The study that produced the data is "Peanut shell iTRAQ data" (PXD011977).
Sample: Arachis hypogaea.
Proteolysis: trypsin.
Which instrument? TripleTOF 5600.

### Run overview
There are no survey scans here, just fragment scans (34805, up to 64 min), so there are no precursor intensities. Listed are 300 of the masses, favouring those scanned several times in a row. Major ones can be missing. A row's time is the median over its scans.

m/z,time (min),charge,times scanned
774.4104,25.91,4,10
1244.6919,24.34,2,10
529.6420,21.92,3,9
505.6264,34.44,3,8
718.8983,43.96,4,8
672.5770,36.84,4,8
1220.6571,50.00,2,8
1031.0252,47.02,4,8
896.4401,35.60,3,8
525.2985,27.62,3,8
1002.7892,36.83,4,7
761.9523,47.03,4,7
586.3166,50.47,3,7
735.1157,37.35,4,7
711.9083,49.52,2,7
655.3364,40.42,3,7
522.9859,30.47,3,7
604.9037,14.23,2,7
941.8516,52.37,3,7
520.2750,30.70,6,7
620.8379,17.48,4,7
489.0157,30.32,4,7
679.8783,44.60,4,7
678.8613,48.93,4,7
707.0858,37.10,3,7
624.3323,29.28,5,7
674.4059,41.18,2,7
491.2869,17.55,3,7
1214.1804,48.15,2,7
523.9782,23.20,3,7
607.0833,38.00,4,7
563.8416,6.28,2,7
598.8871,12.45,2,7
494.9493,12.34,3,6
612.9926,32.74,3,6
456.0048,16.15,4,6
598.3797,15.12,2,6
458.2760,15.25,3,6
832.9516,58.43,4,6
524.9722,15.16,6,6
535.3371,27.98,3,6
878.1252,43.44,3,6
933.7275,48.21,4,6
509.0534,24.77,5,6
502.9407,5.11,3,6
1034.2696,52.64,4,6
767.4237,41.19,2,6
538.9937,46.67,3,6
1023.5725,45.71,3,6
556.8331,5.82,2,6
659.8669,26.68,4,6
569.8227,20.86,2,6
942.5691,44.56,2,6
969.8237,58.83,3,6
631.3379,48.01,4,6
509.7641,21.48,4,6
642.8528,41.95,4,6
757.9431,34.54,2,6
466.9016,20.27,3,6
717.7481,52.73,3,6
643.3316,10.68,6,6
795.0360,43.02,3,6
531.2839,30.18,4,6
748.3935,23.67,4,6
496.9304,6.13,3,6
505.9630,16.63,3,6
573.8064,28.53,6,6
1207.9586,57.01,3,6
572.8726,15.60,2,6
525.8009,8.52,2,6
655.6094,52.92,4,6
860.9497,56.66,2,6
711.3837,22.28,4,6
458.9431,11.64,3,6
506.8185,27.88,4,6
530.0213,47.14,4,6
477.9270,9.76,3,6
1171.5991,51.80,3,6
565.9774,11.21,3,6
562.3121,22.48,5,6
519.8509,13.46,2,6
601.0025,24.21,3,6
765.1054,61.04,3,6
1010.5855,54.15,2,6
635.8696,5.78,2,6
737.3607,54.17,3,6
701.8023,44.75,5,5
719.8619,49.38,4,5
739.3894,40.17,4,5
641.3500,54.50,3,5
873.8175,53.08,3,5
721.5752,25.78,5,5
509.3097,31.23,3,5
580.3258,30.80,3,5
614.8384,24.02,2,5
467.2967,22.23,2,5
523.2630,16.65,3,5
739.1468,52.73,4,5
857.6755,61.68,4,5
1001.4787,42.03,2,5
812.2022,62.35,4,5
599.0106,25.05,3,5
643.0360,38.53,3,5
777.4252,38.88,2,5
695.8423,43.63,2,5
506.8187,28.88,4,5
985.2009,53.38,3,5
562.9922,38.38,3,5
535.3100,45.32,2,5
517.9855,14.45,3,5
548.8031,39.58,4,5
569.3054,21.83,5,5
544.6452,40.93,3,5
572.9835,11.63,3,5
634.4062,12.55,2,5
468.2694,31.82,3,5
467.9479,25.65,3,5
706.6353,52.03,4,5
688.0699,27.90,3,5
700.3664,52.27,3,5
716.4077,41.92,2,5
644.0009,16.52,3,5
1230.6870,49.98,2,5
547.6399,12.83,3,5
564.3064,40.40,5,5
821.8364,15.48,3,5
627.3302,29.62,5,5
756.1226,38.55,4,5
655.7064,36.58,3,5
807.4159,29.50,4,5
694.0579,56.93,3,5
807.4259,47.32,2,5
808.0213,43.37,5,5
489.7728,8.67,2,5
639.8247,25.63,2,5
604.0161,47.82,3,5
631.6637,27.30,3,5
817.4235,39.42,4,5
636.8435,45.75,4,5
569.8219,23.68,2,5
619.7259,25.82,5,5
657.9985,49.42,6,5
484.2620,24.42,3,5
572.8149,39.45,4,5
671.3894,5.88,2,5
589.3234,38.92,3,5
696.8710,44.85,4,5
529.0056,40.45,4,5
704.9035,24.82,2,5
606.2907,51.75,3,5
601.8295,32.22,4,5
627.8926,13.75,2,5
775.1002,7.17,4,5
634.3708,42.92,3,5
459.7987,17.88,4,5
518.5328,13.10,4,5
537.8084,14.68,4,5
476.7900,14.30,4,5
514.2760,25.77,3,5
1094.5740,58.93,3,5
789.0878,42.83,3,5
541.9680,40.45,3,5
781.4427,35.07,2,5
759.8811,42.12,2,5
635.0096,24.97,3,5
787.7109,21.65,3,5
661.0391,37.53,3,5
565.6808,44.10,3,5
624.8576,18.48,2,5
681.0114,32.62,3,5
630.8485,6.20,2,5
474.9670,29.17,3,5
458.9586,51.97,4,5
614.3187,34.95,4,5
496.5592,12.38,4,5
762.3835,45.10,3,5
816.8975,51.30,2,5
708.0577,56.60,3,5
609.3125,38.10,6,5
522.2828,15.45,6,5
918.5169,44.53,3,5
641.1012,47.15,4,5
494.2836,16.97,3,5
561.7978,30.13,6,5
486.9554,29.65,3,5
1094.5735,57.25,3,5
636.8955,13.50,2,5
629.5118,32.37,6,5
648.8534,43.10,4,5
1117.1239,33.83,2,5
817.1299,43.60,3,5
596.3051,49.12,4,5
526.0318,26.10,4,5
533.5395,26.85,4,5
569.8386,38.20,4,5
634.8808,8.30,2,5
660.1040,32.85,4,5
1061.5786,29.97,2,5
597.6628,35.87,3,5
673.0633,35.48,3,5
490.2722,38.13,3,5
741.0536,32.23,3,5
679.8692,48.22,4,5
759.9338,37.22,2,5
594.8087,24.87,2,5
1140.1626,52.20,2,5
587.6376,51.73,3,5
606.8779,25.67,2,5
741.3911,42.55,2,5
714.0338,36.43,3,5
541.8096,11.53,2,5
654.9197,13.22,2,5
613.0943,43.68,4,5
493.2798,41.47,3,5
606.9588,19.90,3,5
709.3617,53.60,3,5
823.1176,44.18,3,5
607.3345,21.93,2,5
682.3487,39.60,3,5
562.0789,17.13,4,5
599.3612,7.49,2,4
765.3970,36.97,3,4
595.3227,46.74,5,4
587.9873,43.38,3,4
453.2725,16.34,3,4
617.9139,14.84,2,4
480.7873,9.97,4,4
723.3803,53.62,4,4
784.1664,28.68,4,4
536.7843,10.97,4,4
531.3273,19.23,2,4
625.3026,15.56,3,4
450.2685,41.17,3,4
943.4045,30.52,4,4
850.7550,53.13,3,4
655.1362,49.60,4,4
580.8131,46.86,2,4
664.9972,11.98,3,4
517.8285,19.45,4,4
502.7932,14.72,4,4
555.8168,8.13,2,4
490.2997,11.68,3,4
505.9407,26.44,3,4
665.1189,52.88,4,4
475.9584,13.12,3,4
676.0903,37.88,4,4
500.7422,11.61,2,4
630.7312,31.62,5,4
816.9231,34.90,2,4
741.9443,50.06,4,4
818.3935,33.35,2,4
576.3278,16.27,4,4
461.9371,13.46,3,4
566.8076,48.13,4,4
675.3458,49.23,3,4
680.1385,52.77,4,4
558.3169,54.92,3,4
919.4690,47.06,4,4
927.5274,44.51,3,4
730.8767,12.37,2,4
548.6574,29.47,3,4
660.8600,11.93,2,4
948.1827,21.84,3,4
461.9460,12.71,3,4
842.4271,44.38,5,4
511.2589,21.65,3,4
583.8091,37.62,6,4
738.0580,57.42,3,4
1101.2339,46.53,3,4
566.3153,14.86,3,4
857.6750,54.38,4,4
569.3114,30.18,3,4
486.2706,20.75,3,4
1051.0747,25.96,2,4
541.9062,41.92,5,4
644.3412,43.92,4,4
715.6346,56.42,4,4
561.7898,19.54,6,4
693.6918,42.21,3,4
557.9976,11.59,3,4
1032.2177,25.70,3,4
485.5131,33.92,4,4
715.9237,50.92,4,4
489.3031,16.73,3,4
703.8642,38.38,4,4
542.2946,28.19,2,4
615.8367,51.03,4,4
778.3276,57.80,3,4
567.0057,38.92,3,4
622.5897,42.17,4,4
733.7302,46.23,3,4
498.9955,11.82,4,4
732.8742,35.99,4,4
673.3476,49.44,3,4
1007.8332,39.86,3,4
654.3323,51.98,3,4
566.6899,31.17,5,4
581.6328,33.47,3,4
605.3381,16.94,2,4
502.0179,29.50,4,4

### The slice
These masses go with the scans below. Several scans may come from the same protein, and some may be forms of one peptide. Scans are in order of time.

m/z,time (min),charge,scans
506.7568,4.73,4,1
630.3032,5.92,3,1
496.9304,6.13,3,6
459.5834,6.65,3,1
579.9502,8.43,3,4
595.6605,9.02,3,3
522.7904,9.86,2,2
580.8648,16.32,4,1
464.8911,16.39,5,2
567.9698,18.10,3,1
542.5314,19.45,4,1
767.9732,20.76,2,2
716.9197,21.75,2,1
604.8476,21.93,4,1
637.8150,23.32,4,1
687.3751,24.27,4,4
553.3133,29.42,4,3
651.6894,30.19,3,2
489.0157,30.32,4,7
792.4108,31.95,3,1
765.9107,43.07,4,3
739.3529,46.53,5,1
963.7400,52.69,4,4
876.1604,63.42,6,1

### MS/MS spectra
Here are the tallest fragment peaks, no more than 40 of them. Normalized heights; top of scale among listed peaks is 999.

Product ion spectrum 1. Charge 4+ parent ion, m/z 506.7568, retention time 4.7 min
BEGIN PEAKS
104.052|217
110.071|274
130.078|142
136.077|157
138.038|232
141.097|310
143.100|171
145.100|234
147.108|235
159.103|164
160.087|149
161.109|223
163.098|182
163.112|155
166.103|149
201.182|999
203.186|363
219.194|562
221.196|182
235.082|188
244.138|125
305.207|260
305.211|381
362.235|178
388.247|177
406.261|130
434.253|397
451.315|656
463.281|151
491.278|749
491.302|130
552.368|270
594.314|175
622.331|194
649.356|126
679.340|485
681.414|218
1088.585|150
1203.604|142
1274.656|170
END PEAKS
What each peak is: b2 = 491.278, y1 = 451.315, b4 = 679.340, b1 = 434.253, whole tag = 305.211, immonium H = 110.071, y2 = 552.368, y3 = 681.414, immonium M = 104.052, a3 = 594.314, y9 = 1274.656, a2 = 463.281, y7 = 1088.585, y8 = 1203.604, a1 = 406.261
Ranked matches:
* (itraq8)-EGMGAAN(deam)GVNHETK(itraq8) - 0.80
* (itraq8)-EGMGAANGVN(deam)HETK(itraq8) - 0.10
These differ only in where the modification sits.
Source protein: NAP1-related protein (Ahy_A04g017664, A0A445DBR4)

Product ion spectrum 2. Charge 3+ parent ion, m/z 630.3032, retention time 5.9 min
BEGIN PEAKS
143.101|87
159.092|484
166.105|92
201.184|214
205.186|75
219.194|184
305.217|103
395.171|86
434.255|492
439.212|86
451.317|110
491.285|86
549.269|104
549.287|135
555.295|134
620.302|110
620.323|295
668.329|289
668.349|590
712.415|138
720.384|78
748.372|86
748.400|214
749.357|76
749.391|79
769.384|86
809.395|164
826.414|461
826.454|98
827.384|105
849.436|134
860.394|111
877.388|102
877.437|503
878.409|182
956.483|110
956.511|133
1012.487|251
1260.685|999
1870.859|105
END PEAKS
What each peak is: y6 = 668.349, b5 = 877.437, b1 = 434.255, immonium W = 159.092, y8 = 826.414, b3 = 620.323, y9 = 1012.487, y8-NH3 = 809.395, y5 = 555.295, b5-NH3 = 860.394, y7 = 769.384, b2 = 491.285, b4 = 748.372, a4 = 720.384
Ranked matches:
* (itraq8)-EGEQEWGTP(ox)GSHVR - 0.90
Source protein: Allergen Ara h 1, clone P41B (P43238)

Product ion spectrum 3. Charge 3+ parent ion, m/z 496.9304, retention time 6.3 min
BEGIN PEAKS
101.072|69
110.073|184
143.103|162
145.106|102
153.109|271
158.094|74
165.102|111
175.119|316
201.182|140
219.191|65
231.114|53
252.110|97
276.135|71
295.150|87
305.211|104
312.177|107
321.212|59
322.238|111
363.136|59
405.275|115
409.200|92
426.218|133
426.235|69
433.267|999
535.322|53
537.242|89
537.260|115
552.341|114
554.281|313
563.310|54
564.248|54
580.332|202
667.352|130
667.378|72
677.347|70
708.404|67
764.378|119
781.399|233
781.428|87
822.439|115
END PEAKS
What each peak is: b1 = 433.267, y1 = 175.119, y4 = 554.281, y6 = 781.399, b2 = 580.332, immonium H = 110.073, y3 = 426.218, y5 = 667.352, y6-NH3 = 764.378, y4-NH3 = 537.260, a1 = 405.275, b4 = 822.439, a2 = 552.341, y2 = 312.177, whole tag = 305.211, internal-NH = 252.110, y3-NH3 = 409.200, y2-NH3 = 295.150, y1-NH3 = 158.094, internal-FQ = 276.135, immonium Q = 101.072, b3 = 708.404, b2-NH3 = 563.310
Ranked matches:
* (itraq8)-QFQNLQNHR - 0.99
Source protein: Allergen Ara h 1, clone P41B (P43238)

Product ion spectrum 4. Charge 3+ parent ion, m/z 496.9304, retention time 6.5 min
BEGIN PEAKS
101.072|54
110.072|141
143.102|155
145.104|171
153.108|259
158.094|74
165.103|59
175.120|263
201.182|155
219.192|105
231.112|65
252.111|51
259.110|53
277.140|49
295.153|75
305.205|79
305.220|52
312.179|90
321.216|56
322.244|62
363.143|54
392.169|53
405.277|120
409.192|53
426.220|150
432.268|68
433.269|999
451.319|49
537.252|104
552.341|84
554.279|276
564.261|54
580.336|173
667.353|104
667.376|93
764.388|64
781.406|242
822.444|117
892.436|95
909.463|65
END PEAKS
Same precursor as scan 3 and at about the same time. Shared peaks include that scan's b2, b4, y1, y2, y3, y4, y5 and y6.
What each peak is: b1 = 433.269, y4 = 554.279, y1 = 175.120, y6 = 781.406, b2 = 580.336, y3 = 426.220, immonium H = 110.072, a1 = 405.277, b4 = 822.444, y4-NH3 = 537.252, y5 = 667.353, y7-NH3 = 892.436, y2 = 312.179, a2 = 552.341, y2-NH3 = 295.153, y1-NH3 = 158.094, y7 = 909.463, y6-NH3 = 764.388, immonium Q = 101.072, y3-NH3 = 409.192
Ranked matches:
* (itraq8)-QFQNLQNHR - 0.99
Source protein: Allergen Ara h 1, clone P41B (P43238)

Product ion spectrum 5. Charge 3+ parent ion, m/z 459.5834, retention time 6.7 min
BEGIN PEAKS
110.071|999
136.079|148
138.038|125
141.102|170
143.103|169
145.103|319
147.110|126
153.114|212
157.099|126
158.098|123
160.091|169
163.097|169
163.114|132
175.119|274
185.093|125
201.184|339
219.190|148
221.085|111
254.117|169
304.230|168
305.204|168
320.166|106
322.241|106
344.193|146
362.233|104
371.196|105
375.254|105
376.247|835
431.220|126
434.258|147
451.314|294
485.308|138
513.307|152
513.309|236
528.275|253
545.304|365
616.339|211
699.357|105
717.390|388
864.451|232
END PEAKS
What each peak is: immonium H = 110.071, b1 = 376.247, y7 = 717.390, y5 = 545.304, y1 = 175.119, y5-NH3 = 528.275, b2 = 513.309, y8 = 864.451, y6 = 616.339, y3-NH3 = 344.193, a2 = 485.308, internal-PS-CO = 157.099, y4-NH3 = 431.220, internal-PS = 185.093
Ranked matches:
* (itraq8)-AHFTAPSSVR - 0.90
Source protein: Putative L24 ribosomal protein (Ahy_Scaffold1g107000, B4UWB3)

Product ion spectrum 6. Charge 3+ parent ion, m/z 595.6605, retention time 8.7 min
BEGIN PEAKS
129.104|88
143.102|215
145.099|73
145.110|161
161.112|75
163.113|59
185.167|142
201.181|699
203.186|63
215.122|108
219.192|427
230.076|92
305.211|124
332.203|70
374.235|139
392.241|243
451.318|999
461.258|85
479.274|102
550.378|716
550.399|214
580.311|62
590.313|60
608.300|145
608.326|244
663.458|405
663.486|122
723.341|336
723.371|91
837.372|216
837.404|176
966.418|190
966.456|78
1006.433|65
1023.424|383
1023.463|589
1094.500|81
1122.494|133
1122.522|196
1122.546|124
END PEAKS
What each peak is: y1 = 451.318, y2 = 550.378, b7 = 1023.463, y3 = 663.458, b4 = 723.341, b3 = 608.326, b1 = 392.241, b8 = 1122.522, b6 = 966.418, b5 = 837.404, whole tag = 305.211, b2 = 479.274, internal-N(deam)N = 230.076, b2-H2O = 461.258, b7-NH3 = 1006.433, a3 = 580.311, b3-H2O = 590.313
Ranked matches:
* (itraq8)-SSEN(deam)NEGVIVK(itraq8) - 0.95
Source protein: Allergen Ara h 1, clone P41B (P43238)

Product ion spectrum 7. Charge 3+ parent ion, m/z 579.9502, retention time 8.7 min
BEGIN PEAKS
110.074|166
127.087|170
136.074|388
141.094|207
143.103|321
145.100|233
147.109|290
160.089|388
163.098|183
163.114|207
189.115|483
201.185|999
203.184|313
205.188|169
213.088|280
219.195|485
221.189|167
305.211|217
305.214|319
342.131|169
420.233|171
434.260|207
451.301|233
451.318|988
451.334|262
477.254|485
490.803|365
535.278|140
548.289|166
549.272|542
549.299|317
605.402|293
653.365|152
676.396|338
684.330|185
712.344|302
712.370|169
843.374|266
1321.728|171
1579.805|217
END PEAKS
What each peak is: y1 = 451.318, b2 = 549.272, immonium Y = 136.074, b3 = 712.344, b4 = 843.374, whole tag = 305.211, b1 = 434.260, y3 = 653.365
Ranked matches:
* (itraq8)-EDYMNQSDK(itraq8) - 0.80
Source protein: Inosine-5'-monophosphate dehydrogenase (Ahy_B02g061329, A0A445AKN0), if the peptide is right

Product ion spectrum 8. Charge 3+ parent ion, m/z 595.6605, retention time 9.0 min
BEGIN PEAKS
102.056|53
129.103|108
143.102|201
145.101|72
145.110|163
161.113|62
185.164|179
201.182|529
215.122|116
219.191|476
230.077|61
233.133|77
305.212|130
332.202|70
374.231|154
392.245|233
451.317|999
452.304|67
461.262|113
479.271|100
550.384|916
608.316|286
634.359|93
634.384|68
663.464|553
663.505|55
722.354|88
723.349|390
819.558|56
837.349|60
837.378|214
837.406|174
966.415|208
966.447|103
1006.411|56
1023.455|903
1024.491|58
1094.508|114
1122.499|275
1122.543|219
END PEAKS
Same precursor as scan 6 and at about the same time. Recurring here: scan 6's b2, b3, b4, b7, b8, y1, y2 and y3.
What each peak is: y1 = 451.317, y2 = 550.384, b7 = 1023.455, y3 = 663.464, b4 = 723.349, b3 = 608.316, b1 = 392.245, b8 = 1122.543, b5 = 837.378, whole tag = 305.212, b2-H2O = 461.262, b6 = 966.447, b2 = 479.271, internal-N(deam)N = 230.077, y5 = 819.558, b7-NH3 = 1006.411, immonium E = 102.056
Ranked matches:
* (itraq8)-SSEN(deam)NEGVIVK(itraq8) - 0.80
* (itraq8)-SSENN(deam)EGVIVK(itraq8) - 0.20
These differ only in where the modification sits.
Source protein: Allergen Ara h 1, clone P41B (P43238)

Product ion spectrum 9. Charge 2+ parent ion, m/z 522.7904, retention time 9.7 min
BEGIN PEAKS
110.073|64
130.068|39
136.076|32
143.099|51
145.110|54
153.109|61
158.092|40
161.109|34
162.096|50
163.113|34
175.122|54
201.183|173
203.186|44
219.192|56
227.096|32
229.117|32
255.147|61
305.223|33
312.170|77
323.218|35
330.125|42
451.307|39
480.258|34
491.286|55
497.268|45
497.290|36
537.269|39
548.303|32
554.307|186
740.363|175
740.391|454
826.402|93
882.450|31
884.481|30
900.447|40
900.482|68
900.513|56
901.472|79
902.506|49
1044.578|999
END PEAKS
What each peak is: y6 = 554.307, y3-NH3 = 312.170, y2-NH3 = 255.147, b1 = 491.286, y1 = 175.122, y1-NH3 = 158.092, y6-NH3 = 537.269, y5 = 497.290, y5-NH3 = 480.258, b2 = 548.303
Ranked matches:
* (itraq8)-WGPAGPR - 0.95
Source protein: Allergen Ara h 1, clone P41B (P43238)

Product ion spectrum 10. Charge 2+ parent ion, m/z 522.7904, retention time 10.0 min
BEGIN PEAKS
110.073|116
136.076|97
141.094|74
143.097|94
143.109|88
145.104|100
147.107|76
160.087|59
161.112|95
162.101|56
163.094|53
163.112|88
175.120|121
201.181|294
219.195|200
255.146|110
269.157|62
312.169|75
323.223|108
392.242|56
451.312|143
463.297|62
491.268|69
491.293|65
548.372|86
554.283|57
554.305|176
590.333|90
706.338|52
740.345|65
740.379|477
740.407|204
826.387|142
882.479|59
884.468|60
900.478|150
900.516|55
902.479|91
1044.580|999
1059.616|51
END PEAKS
Same precursor as scan 9 and at about the same time. Shared peaks include that scan's b1, y1 and y6.
What each peak is: y6 = 554.305, y1 = 175.120, y2-NH3 = 255.146, y3-NH3 = 312.169, b1 = 491.293, a1 = 463.297
Ranked matches:
* (itraq8)-WGPAGPR - 0.85
Source protein: Allergen Ara h 1, clone P41B (P43238)

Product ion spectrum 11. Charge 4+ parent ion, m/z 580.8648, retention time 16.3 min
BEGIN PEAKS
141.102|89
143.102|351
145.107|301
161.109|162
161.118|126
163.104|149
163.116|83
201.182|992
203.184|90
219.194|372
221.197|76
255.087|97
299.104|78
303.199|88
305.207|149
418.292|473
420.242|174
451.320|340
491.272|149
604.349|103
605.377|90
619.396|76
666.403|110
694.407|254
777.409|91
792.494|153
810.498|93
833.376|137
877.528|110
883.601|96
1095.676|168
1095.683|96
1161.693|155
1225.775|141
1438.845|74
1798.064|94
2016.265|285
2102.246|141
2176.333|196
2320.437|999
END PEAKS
What each peak is: b1 = 418.292, y1 = 451.320, b3 = 694.407, b5 = 1225.775, a3 = 666.403, y4 = 1095.683, y2 = 883.601
Ranked matches:
* (itraq8)-LFEVK(itraq8)PDK(itraq8)K(itraq8) - 0.99
Source protein: Allergen Ara h 1, clone P41B (P43238)

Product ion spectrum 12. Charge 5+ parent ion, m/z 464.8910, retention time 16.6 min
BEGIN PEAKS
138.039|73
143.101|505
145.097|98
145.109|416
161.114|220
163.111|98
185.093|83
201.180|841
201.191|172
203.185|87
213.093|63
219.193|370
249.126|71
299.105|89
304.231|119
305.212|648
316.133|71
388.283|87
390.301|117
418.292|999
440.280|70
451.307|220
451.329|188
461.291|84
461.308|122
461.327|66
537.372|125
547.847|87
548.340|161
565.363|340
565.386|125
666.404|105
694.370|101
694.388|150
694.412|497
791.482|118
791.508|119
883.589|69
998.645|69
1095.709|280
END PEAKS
What each peak is: b1 = 418.292, whole tag = 305.212, b3 = 694.412, b2 = 565.363, y4 = 1095.709, a2 = 537.372, a1 = 390.301, a3 = 666.404, precursor-H2O^5+ = 461.291, y3 = 998.645
Ranked matches:
* (itraq8)-LFEVK(itraq8)PDK(itraq8)K(itraq8) - 0.98
Source protein: Allergen Ara h 1, clone P41B (P43238)

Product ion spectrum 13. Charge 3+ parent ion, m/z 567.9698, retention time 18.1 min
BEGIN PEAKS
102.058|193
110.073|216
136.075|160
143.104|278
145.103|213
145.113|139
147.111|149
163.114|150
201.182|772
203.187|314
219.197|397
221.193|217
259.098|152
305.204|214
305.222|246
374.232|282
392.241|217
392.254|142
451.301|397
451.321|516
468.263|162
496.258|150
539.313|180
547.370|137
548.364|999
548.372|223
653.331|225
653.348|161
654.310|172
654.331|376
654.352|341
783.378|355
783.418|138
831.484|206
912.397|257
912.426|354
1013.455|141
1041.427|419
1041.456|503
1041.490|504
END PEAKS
What each peak is: y1 = 451.321, b6 = 1041.456, b3 = 654.331, b4 = 783.378, b5 = 912.426, y2 = 548.372, b1 = 392.241, b2 = 539.313
Ranked matches:
* (itraq8)-SFDEEEIPK(itraq8) - 0.99
Source protein: Protein kinase domain-containing protein (Ahy_B02g057757, A0A445ACU4)

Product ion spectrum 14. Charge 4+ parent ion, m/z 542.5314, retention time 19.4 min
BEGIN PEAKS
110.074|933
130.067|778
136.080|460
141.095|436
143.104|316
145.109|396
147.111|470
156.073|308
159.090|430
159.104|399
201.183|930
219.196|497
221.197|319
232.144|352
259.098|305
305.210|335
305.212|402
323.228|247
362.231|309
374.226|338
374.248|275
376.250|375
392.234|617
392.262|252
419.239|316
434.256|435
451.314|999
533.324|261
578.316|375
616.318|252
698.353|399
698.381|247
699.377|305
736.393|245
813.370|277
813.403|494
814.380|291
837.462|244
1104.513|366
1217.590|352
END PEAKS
What each peak is: immonium H = 110.074, immonium W = 159.090, y6 = 698.353, b2 = 578.316, y10 = 1104.513, y2 = 232.144, y11 = 1217.590, whole tag = 305.210, y7 iso1 = 814.380, y7 = 813.370, b4 = 736.393
Ranked matches:
* (itraq8)-SWTGTIIGPHN(deam)TVHEGR - 0.75
Source protein: UBC core domain-containing protein (Ahy_A02g005656, A0A445E7J6), if the peptide is right

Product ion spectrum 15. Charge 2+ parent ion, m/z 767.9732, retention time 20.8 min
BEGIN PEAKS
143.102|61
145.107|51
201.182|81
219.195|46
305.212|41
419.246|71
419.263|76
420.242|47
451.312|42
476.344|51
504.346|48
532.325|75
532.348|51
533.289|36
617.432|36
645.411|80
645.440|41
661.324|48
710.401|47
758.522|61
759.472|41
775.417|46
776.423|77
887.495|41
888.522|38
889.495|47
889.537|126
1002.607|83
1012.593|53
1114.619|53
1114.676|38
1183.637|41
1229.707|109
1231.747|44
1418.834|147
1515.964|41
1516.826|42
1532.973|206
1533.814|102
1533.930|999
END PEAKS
What each peak is: no ion series assigned
Ranked matches: none found

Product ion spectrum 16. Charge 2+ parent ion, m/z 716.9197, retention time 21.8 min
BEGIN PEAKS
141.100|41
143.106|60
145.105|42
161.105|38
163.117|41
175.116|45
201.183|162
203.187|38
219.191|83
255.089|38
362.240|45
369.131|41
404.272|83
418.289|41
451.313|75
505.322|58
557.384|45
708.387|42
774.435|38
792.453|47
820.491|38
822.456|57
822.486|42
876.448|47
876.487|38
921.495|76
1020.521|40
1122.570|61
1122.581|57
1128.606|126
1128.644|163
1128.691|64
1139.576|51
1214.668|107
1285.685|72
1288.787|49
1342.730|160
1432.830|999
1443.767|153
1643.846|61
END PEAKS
What each peak is: b1 = 362.240, y1 = 175.116, y5 = 557.384, b6 = 876.487
Ranked matches:
* (itraq8)-GTGNLELVAVR - 0.90
Source protein: Allergen Ara h 1, clone P41B (P43238)

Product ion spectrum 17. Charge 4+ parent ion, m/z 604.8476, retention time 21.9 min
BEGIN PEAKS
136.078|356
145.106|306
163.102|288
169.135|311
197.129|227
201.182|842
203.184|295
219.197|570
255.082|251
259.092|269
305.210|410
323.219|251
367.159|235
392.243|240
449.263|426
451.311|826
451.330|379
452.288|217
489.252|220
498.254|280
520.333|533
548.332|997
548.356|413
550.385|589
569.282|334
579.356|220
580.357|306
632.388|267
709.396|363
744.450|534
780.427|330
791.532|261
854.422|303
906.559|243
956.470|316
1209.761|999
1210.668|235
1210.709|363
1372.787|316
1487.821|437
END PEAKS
What each peak is: b3 = 548.332, y1 = 451.311, y2 = 550.385, b5 = 744.450, a3 = 520.333, y12 = 1487.821, b2 = 449.263, whole tag = 305.210, y11 = 1372.787, b1 = 392.243
Ranked matches:
* (itraq8)-SGVPVIADGGISNSGHIVK(itraq8) with an M+1 precursor - 0.75
* (itraq8)-SGVPVIADGGISN(deam)SGHIVK(itraq8) - 0.15
Either deamidation, or the instrument picked a heavier isotope.
Source protein: Inosine-5'-monophosphate dehydrogenase (Ahy_B02g061329, A0A445AKN0)

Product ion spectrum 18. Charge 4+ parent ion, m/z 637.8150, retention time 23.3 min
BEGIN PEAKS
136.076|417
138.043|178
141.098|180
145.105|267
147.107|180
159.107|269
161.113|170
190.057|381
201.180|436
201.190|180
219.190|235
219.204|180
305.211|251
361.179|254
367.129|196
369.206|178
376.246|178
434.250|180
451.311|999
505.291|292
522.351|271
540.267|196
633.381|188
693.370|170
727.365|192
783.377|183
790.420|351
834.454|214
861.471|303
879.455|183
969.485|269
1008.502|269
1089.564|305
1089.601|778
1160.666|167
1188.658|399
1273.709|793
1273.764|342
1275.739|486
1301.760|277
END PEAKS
What each peak is: y1 = 451.311, b5-H2O = 790.420, b2 = 505.291, y2 = 522.351, b7 = 1008.502, whole tag = 305.211, y3-H2O = 633.381, b6 = 879.455, b1 = 434.250
Ranked matches:
* (itraq8)-EATTTAEALSSSVDDDEAK(itraq8) - 0.90
Source protein: Patellin-3 (Ahy_B08g089136, A0A444XWS8)

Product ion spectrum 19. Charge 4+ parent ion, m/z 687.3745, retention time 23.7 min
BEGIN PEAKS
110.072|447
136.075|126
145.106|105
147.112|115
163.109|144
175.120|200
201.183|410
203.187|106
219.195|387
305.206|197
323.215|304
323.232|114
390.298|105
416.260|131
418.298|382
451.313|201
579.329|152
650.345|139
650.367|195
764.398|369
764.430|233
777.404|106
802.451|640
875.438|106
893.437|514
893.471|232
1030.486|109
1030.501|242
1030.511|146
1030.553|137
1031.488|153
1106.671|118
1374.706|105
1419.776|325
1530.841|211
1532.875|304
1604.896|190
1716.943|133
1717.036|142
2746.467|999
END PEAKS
What each peak is: immonium H = 110.072, y1 = 175.120, y11^2+ = 650.367, y9 = 1030.553, b15 = 1716.943
Ranked matches:
* (ac)-MLGLHNATNVVVRLRQNLSAWGVR - 0.25
Source protein: Small ribosomal subunit protein uS13m (Ahy_A09g044841, A0A445BKW6), if the peptide is right

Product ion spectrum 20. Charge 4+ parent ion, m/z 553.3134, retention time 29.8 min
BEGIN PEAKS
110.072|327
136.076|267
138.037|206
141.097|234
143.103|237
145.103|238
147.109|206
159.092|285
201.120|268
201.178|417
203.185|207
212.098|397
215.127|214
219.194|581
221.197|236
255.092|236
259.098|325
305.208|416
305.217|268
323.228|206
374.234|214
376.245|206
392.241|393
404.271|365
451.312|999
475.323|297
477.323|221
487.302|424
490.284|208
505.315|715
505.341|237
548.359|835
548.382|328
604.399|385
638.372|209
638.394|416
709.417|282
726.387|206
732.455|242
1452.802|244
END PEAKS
What each peak is: no ion series assigned
Ranked matches: unidentified

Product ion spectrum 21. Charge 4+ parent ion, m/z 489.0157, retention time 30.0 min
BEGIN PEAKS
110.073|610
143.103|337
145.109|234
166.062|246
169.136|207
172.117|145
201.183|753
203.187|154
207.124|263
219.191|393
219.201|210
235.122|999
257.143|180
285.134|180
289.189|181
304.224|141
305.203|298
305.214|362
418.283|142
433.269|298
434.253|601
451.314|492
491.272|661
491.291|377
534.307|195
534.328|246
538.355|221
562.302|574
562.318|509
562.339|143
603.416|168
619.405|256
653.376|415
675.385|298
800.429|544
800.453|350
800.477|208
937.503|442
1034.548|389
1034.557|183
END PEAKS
What each peak is: b2 = 491.272, immonium H = 110.073, b1 = 434.253, b3 = 562.318, y1 = 451.314, y5 = 937.503, y3 = 653.376, whole tag = 305.214, y4 = 800.453, b4 = 675.385, a3 = 534.328, y2 = 538.355, y6 = 1034.557
Ranked matches:
* (itraq8)-EGALMLPHFN(deam)SK(itraq8) - 0.99
Source protein: Allergen Ara h 1, clone P41B (P43238)

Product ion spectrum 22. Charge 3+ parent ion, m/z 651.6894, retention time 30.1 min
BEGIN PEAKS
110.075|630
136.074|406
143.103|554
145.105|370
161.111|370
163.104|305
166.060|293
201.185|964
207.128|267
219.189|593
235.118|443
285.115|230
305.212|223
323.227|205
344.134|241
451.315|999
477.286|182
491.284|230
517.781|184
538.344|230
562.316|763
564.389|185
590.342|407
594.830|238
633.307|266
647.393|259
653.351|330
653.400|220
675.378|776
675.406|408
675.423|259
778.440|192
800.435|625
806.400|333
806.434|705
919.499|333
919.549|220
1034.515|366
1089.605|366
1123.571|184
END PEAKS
Same neutral mass as scan 21, in a different charge state and at about the same time. The peaks in common include that scan's b2, b3, y1, y2 and y4.
What each peak is: y1 = 451.315, b3 = 562.316, b5 = 806.434, y4 = 800.435, b4 = 675.406, y5-H2O = 919.499, y2 = 538.344, b2 = 491.284, whole tag = 305.212, a5 = 778.440, y6^2+ = 517.781
Ranked matches:
* (itraq8)-EGALMLPHFN(deam)SK(itraq8) - 0.95
Source protein: Allergen Ara h 1, clone P41B (P43238)

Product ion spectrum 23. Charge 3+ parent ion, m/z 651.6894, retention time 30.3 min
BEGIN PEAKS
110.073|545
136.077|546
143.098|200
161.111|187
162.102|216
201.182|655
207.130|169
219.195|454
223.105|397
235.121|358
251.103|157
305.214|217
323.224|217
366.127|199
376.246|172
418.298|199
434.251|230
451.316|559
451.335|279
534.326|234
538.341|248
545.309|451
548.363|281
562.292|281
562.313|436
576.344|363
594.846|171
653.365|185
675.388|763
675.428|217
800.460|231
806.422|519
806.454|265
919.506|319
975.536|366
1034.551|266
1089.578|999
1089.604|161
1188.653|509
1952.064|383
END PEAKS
Same precursor as scan 22 and at about the same time. Shared peaks include that scan's b3, y1 and y2.
What each peak is: b4 = 675.388, y1 = 451.316, immonium H = 110.073, b3 = 562.313, b6 = 919.506, y6 = 1034.551, b5 = 806.454, y2 = 538.341, a3 = 534.326, y4 = 800.460, b1 = 434.251, y3 = 653.365
Ranked matches:
* (itraq8)-EGALMLPHFN(deam)SK(itraq8) - 0.98
Source protein: Allergen Ara h 1, clone P41B (P43238)

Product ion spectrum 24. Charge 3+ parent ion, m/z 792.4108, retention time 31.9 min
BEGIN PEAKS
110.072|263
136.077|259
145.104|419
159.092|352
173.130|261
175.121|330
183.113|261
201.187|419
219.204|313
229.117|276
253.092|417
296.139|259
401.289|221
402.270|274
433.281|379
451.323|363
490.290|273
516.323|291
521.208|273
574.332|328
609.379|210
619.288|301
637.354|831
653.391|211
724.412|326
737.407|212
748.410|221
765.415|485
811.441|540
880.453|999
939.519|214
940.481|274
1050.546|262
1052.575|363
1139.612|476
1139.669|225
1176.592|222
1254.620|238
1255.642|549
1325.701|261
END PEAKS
What each peak is: b5 = 880.453, b3 = 637.354, y7 = 811.441, b4 = 765.415, y10 = 1139.612, internal-HD = 253.092, y9 = 1052.575, y1 = 175.121, y6 = 724.412, y4 = 516.323, internal-DI = 229.117, b2 = 490.290, immonium H = 110.072, b7 = 1050.546, y12 = 1325.701, y11 = 1254.620, y3 = 401.289, y14^2+ = 748.410, y8 = 939.519
Ranked matches:
* (itraq8)-QGFQDIGAN(deam)SLQSAHDLLR - 0.70
* (itraq8)-QGFQDIGANSLQSAHDLLR with an M+1 precursor - 0.20
* (itraq8)-QGFQDIGANSLQ(deam)SAHDLLR - 0.05
Source protein: Inosine-5'-monophosphate dehydrogenase (Ahy_B02g061329, A0A445AKN0)

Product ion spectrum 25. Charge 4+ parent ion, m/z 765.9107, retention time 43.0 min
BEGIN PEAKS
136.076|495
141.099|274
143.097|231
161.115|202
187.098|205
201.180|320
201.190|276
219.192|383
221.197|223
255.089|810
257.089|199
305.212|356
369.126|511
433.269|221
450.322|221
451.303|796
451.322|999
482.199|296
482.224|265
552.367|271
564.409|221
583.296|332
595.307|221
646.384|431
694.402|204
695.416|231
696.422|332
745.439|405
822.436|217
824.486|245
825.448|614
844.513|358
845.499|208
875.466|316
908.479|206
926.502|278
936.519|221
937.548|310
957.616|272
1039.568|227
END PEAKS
What each peak is: y1 = 451.322, immonium Y = 136.076, b4 = 646.384, b5 = 745.439, b6 = 844.513, whole tag = 305.212, b7 = 957.616, y4 = 824.486, b2 = 433.269, y2 = 564.409
Ranked matches:
* (itraq8)-AGVNVVILDSSQGNSSYQLEMIK(itraq8) - 0.90
Source protein: Inosine-5'-monophosphate dehydrogenase (Ahy_B02g061329, A0A445AKN0)

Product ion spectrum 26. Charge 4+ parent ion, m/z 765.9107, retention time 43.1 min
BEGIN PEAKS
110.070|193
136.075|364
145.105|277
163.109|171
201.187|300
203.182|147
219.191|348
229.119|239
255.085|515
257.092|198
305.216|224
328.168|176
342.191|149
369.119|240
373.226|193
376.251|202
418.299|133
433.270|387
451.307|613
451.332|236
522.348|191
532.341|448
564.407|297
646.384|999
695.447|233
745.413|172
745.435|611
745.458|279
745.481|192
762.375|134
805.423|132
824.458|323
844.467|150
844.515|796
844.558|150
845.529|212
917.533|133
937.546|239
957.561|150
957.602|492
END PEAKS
The same precursor as scan 25 and at about the same time. The peaks in common include that scan's b2, b4, b6, b7 and y2.
What each peak is: b4 = 646.384, b6 = 844.515, b7 = 957.602, b3 = 532.341, b2 = 433.270, immonium Y = 136.075, y2 = 564.407, b5 = 745.458, y3 = 695.447, whole tag = 305.216, b1 = 376.251
Ranked matches:
* (itraq8)-AGVNVVILDSSQGNSSYQLEMIK(itraq8) - 0.90
Source protein: Inosine-5'-monophosphate dehydrogenase (Ahy_B02g061329, A0A445AKN0)

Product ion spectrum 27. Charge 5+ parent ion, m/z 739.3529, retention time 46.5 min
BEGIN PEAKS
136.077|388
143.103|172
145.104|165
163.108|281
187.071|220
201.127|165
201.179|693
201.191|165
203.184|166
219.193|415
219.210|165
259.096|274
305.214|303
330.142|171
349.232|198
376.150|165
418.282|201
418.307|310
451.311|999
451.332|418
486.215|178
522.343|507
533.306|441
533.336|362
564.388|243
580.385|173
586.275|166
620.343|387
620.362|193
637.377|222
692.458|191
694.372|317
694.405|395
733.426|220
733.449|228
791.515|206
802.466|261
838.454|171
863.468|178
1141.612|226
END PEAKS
What each peak is: no ion series assigned
Ranked matches: none found

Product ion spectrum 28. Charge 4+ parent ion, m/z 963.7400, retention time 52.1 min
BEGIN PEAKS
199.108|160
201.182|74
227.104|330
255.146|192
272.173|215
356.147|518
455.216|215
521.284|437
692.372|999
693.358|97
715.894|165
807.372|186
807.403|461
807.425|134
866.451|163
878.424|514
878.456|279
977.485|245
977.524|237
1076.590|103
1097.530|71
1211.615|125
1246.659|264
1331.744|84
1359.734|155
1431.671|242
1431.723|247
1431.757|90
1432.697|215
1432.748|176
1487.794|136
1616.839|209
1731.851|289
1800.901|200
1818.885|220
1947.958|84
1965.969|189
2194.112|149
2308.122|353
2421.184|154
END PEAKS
What each peak is: no ion series assigned
Ranked matches: unassigned

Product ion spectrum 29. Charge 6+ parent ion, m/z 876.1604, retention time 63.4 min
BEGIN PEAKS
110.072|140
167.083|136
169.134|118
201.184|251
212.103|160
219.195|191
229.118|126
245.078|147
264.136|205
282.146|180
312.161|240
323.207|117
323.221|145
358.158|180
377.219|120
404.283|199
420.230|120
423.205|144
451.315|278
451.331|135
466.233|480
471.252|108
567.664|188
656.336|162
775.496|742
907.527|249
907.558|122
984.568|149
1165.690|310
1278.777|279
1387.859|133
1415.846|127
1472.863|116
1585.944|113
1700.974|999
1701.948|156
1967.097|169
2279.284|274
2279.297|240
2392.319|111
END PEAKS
What each peak is: no ion series assigned
Ranked matches: no peptide assigned

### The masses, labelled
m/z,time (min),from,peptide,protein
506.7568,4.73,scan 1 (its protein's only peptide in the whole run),(itraq8)-EGMGAAN(deam)GVNHETK(itraq8) (site uncertain),NAP1-related protein (A0A445DBR4) (rests on one peptide)
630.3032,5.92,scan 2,(itraq8)-EGEQEWGTP(ox)GSHVR,"Allergen Ara h 1, clone P41B (P43238)"
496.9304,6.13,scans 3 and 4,(itraq8)-QFQNLQNHR,"Allergen Ara h 1, clone P41B (P43238)"
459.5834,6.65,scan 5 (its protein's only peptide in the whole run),(itraq8)-AHFTAPSSVR,Putative L24 ribosomal protein (B4UWB3) (rests on one peptide)
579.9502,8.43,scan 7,(itraq8)-EDYMNQSDK(itraq8) (uncertain),"Inosine-5'-monophosphate dehydrogenase (A0A445AKN0), if the peptide is right"
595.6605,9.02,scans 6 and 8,(itraq8)-SSEN(deam)NEGVIVK(itraq8),"Allergen Ara h 1, clone P41B (P43238)"
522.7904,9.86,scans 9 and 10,(itraq8)-WGPAGPR,"Allergen Ara h 1, clone P41B (P43238)"
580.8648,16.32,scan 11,(itraq8)-LFEVK(itraq8)PDK(itraq8)K(itraq8),"Allergen Ara h 1, clone P41B (P43238)"
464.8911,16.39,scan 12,(itraq8)-LFEVK(itraq8)PDK(itraq8)K(itraq8),"Allergen Ara h 1, clone P41B (P43238)"
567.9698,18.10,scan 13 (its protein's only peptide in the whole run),(itraq8)-SFDEEEIPK(itraq8),Protein kinase domain-containing protein (A0A445ACU4) (rests on one peptide)
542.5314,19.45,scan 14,(itraq8)-SWTGTIIGPHN(deam)TVHEGR (uncertain),"UBC core domain-containing protein (A0A445E7J6), if the peptide is right"
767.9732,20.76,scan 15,unassigned,-
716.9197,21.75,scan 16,(itraq8)-GTGNLELVAVR,"Allergen Ara h 1, clone P41B (P43238)"
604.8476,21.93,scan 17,(itraq8)-SGVPVIADGGISNSGHIVK(itraq8) with an M+1 precursor (uncertain),Inosine-5'-monophosphate dehydrogenase (A0A445AKN0)
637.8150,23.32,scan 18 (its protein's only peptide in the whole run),(itraq8)-EATTTAEALSSSVDDDEAK(itraq8),Patellin-3 (A0A444XWS8) (rests on one peptide)
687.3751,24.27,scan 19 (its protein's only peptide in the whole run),(ac)-MLGLHNATNVVVRLRQNLSAWGVR (only a guess),"Small ribosomal subunit protein uS13m (A0A445BKW6), if the peptide is right (rests on one peptide)"
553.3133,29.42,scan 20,unassigned,-
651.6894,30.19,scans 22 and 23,(itraq8)-EGALMLPHFN(deam)SK(itraq8),"Allergen Ara h 1, clone P41B (P43238)"
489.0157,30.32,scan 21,(itraq8)-EGALMLPHFN(deam)SK(itraq8),"Allergen Ara h 1, clone P41B (P43238)"
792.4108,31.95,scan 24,(itraq8)-QGFQDIGAN(deam)SLQSAHDLLR (modification uncertain),Inosine-5'-monophosphate dehydrogenase (A0A445AKN0)
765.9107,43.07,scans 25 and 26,(itraq8)-AGVNVVILDSSQGNSSYQLEMIK(itraq8),Inosine-5'-monophosphate dehydrogenase (A0A445AKN0)
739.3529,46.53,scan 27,unassigned,-
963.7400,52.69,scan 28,unassigned,-
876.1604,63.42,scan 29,unassigned,-

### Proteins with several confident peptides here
- Scans 2, 3, 4, 6, 8, 9, 10, 11, 12, 16, 21, 22 and 23: 7 peptides of Allergen Ara h 1, clone P41B (P43238). These scans cover residues 115-121, 153-166, 205-213, 357-367, 414-422, 440-451 and 461-471 of its 626 residues.
- Scans 17, 24, 25 and 26: 3 peptides of Inosine-5'-monophosphate dehydrogenase (Ahy_B02g061329, A0A445AKN0). These scans cover residues 257-279, 348-366 and 455-473 of its 503 residues. Scan 7 may belong here too.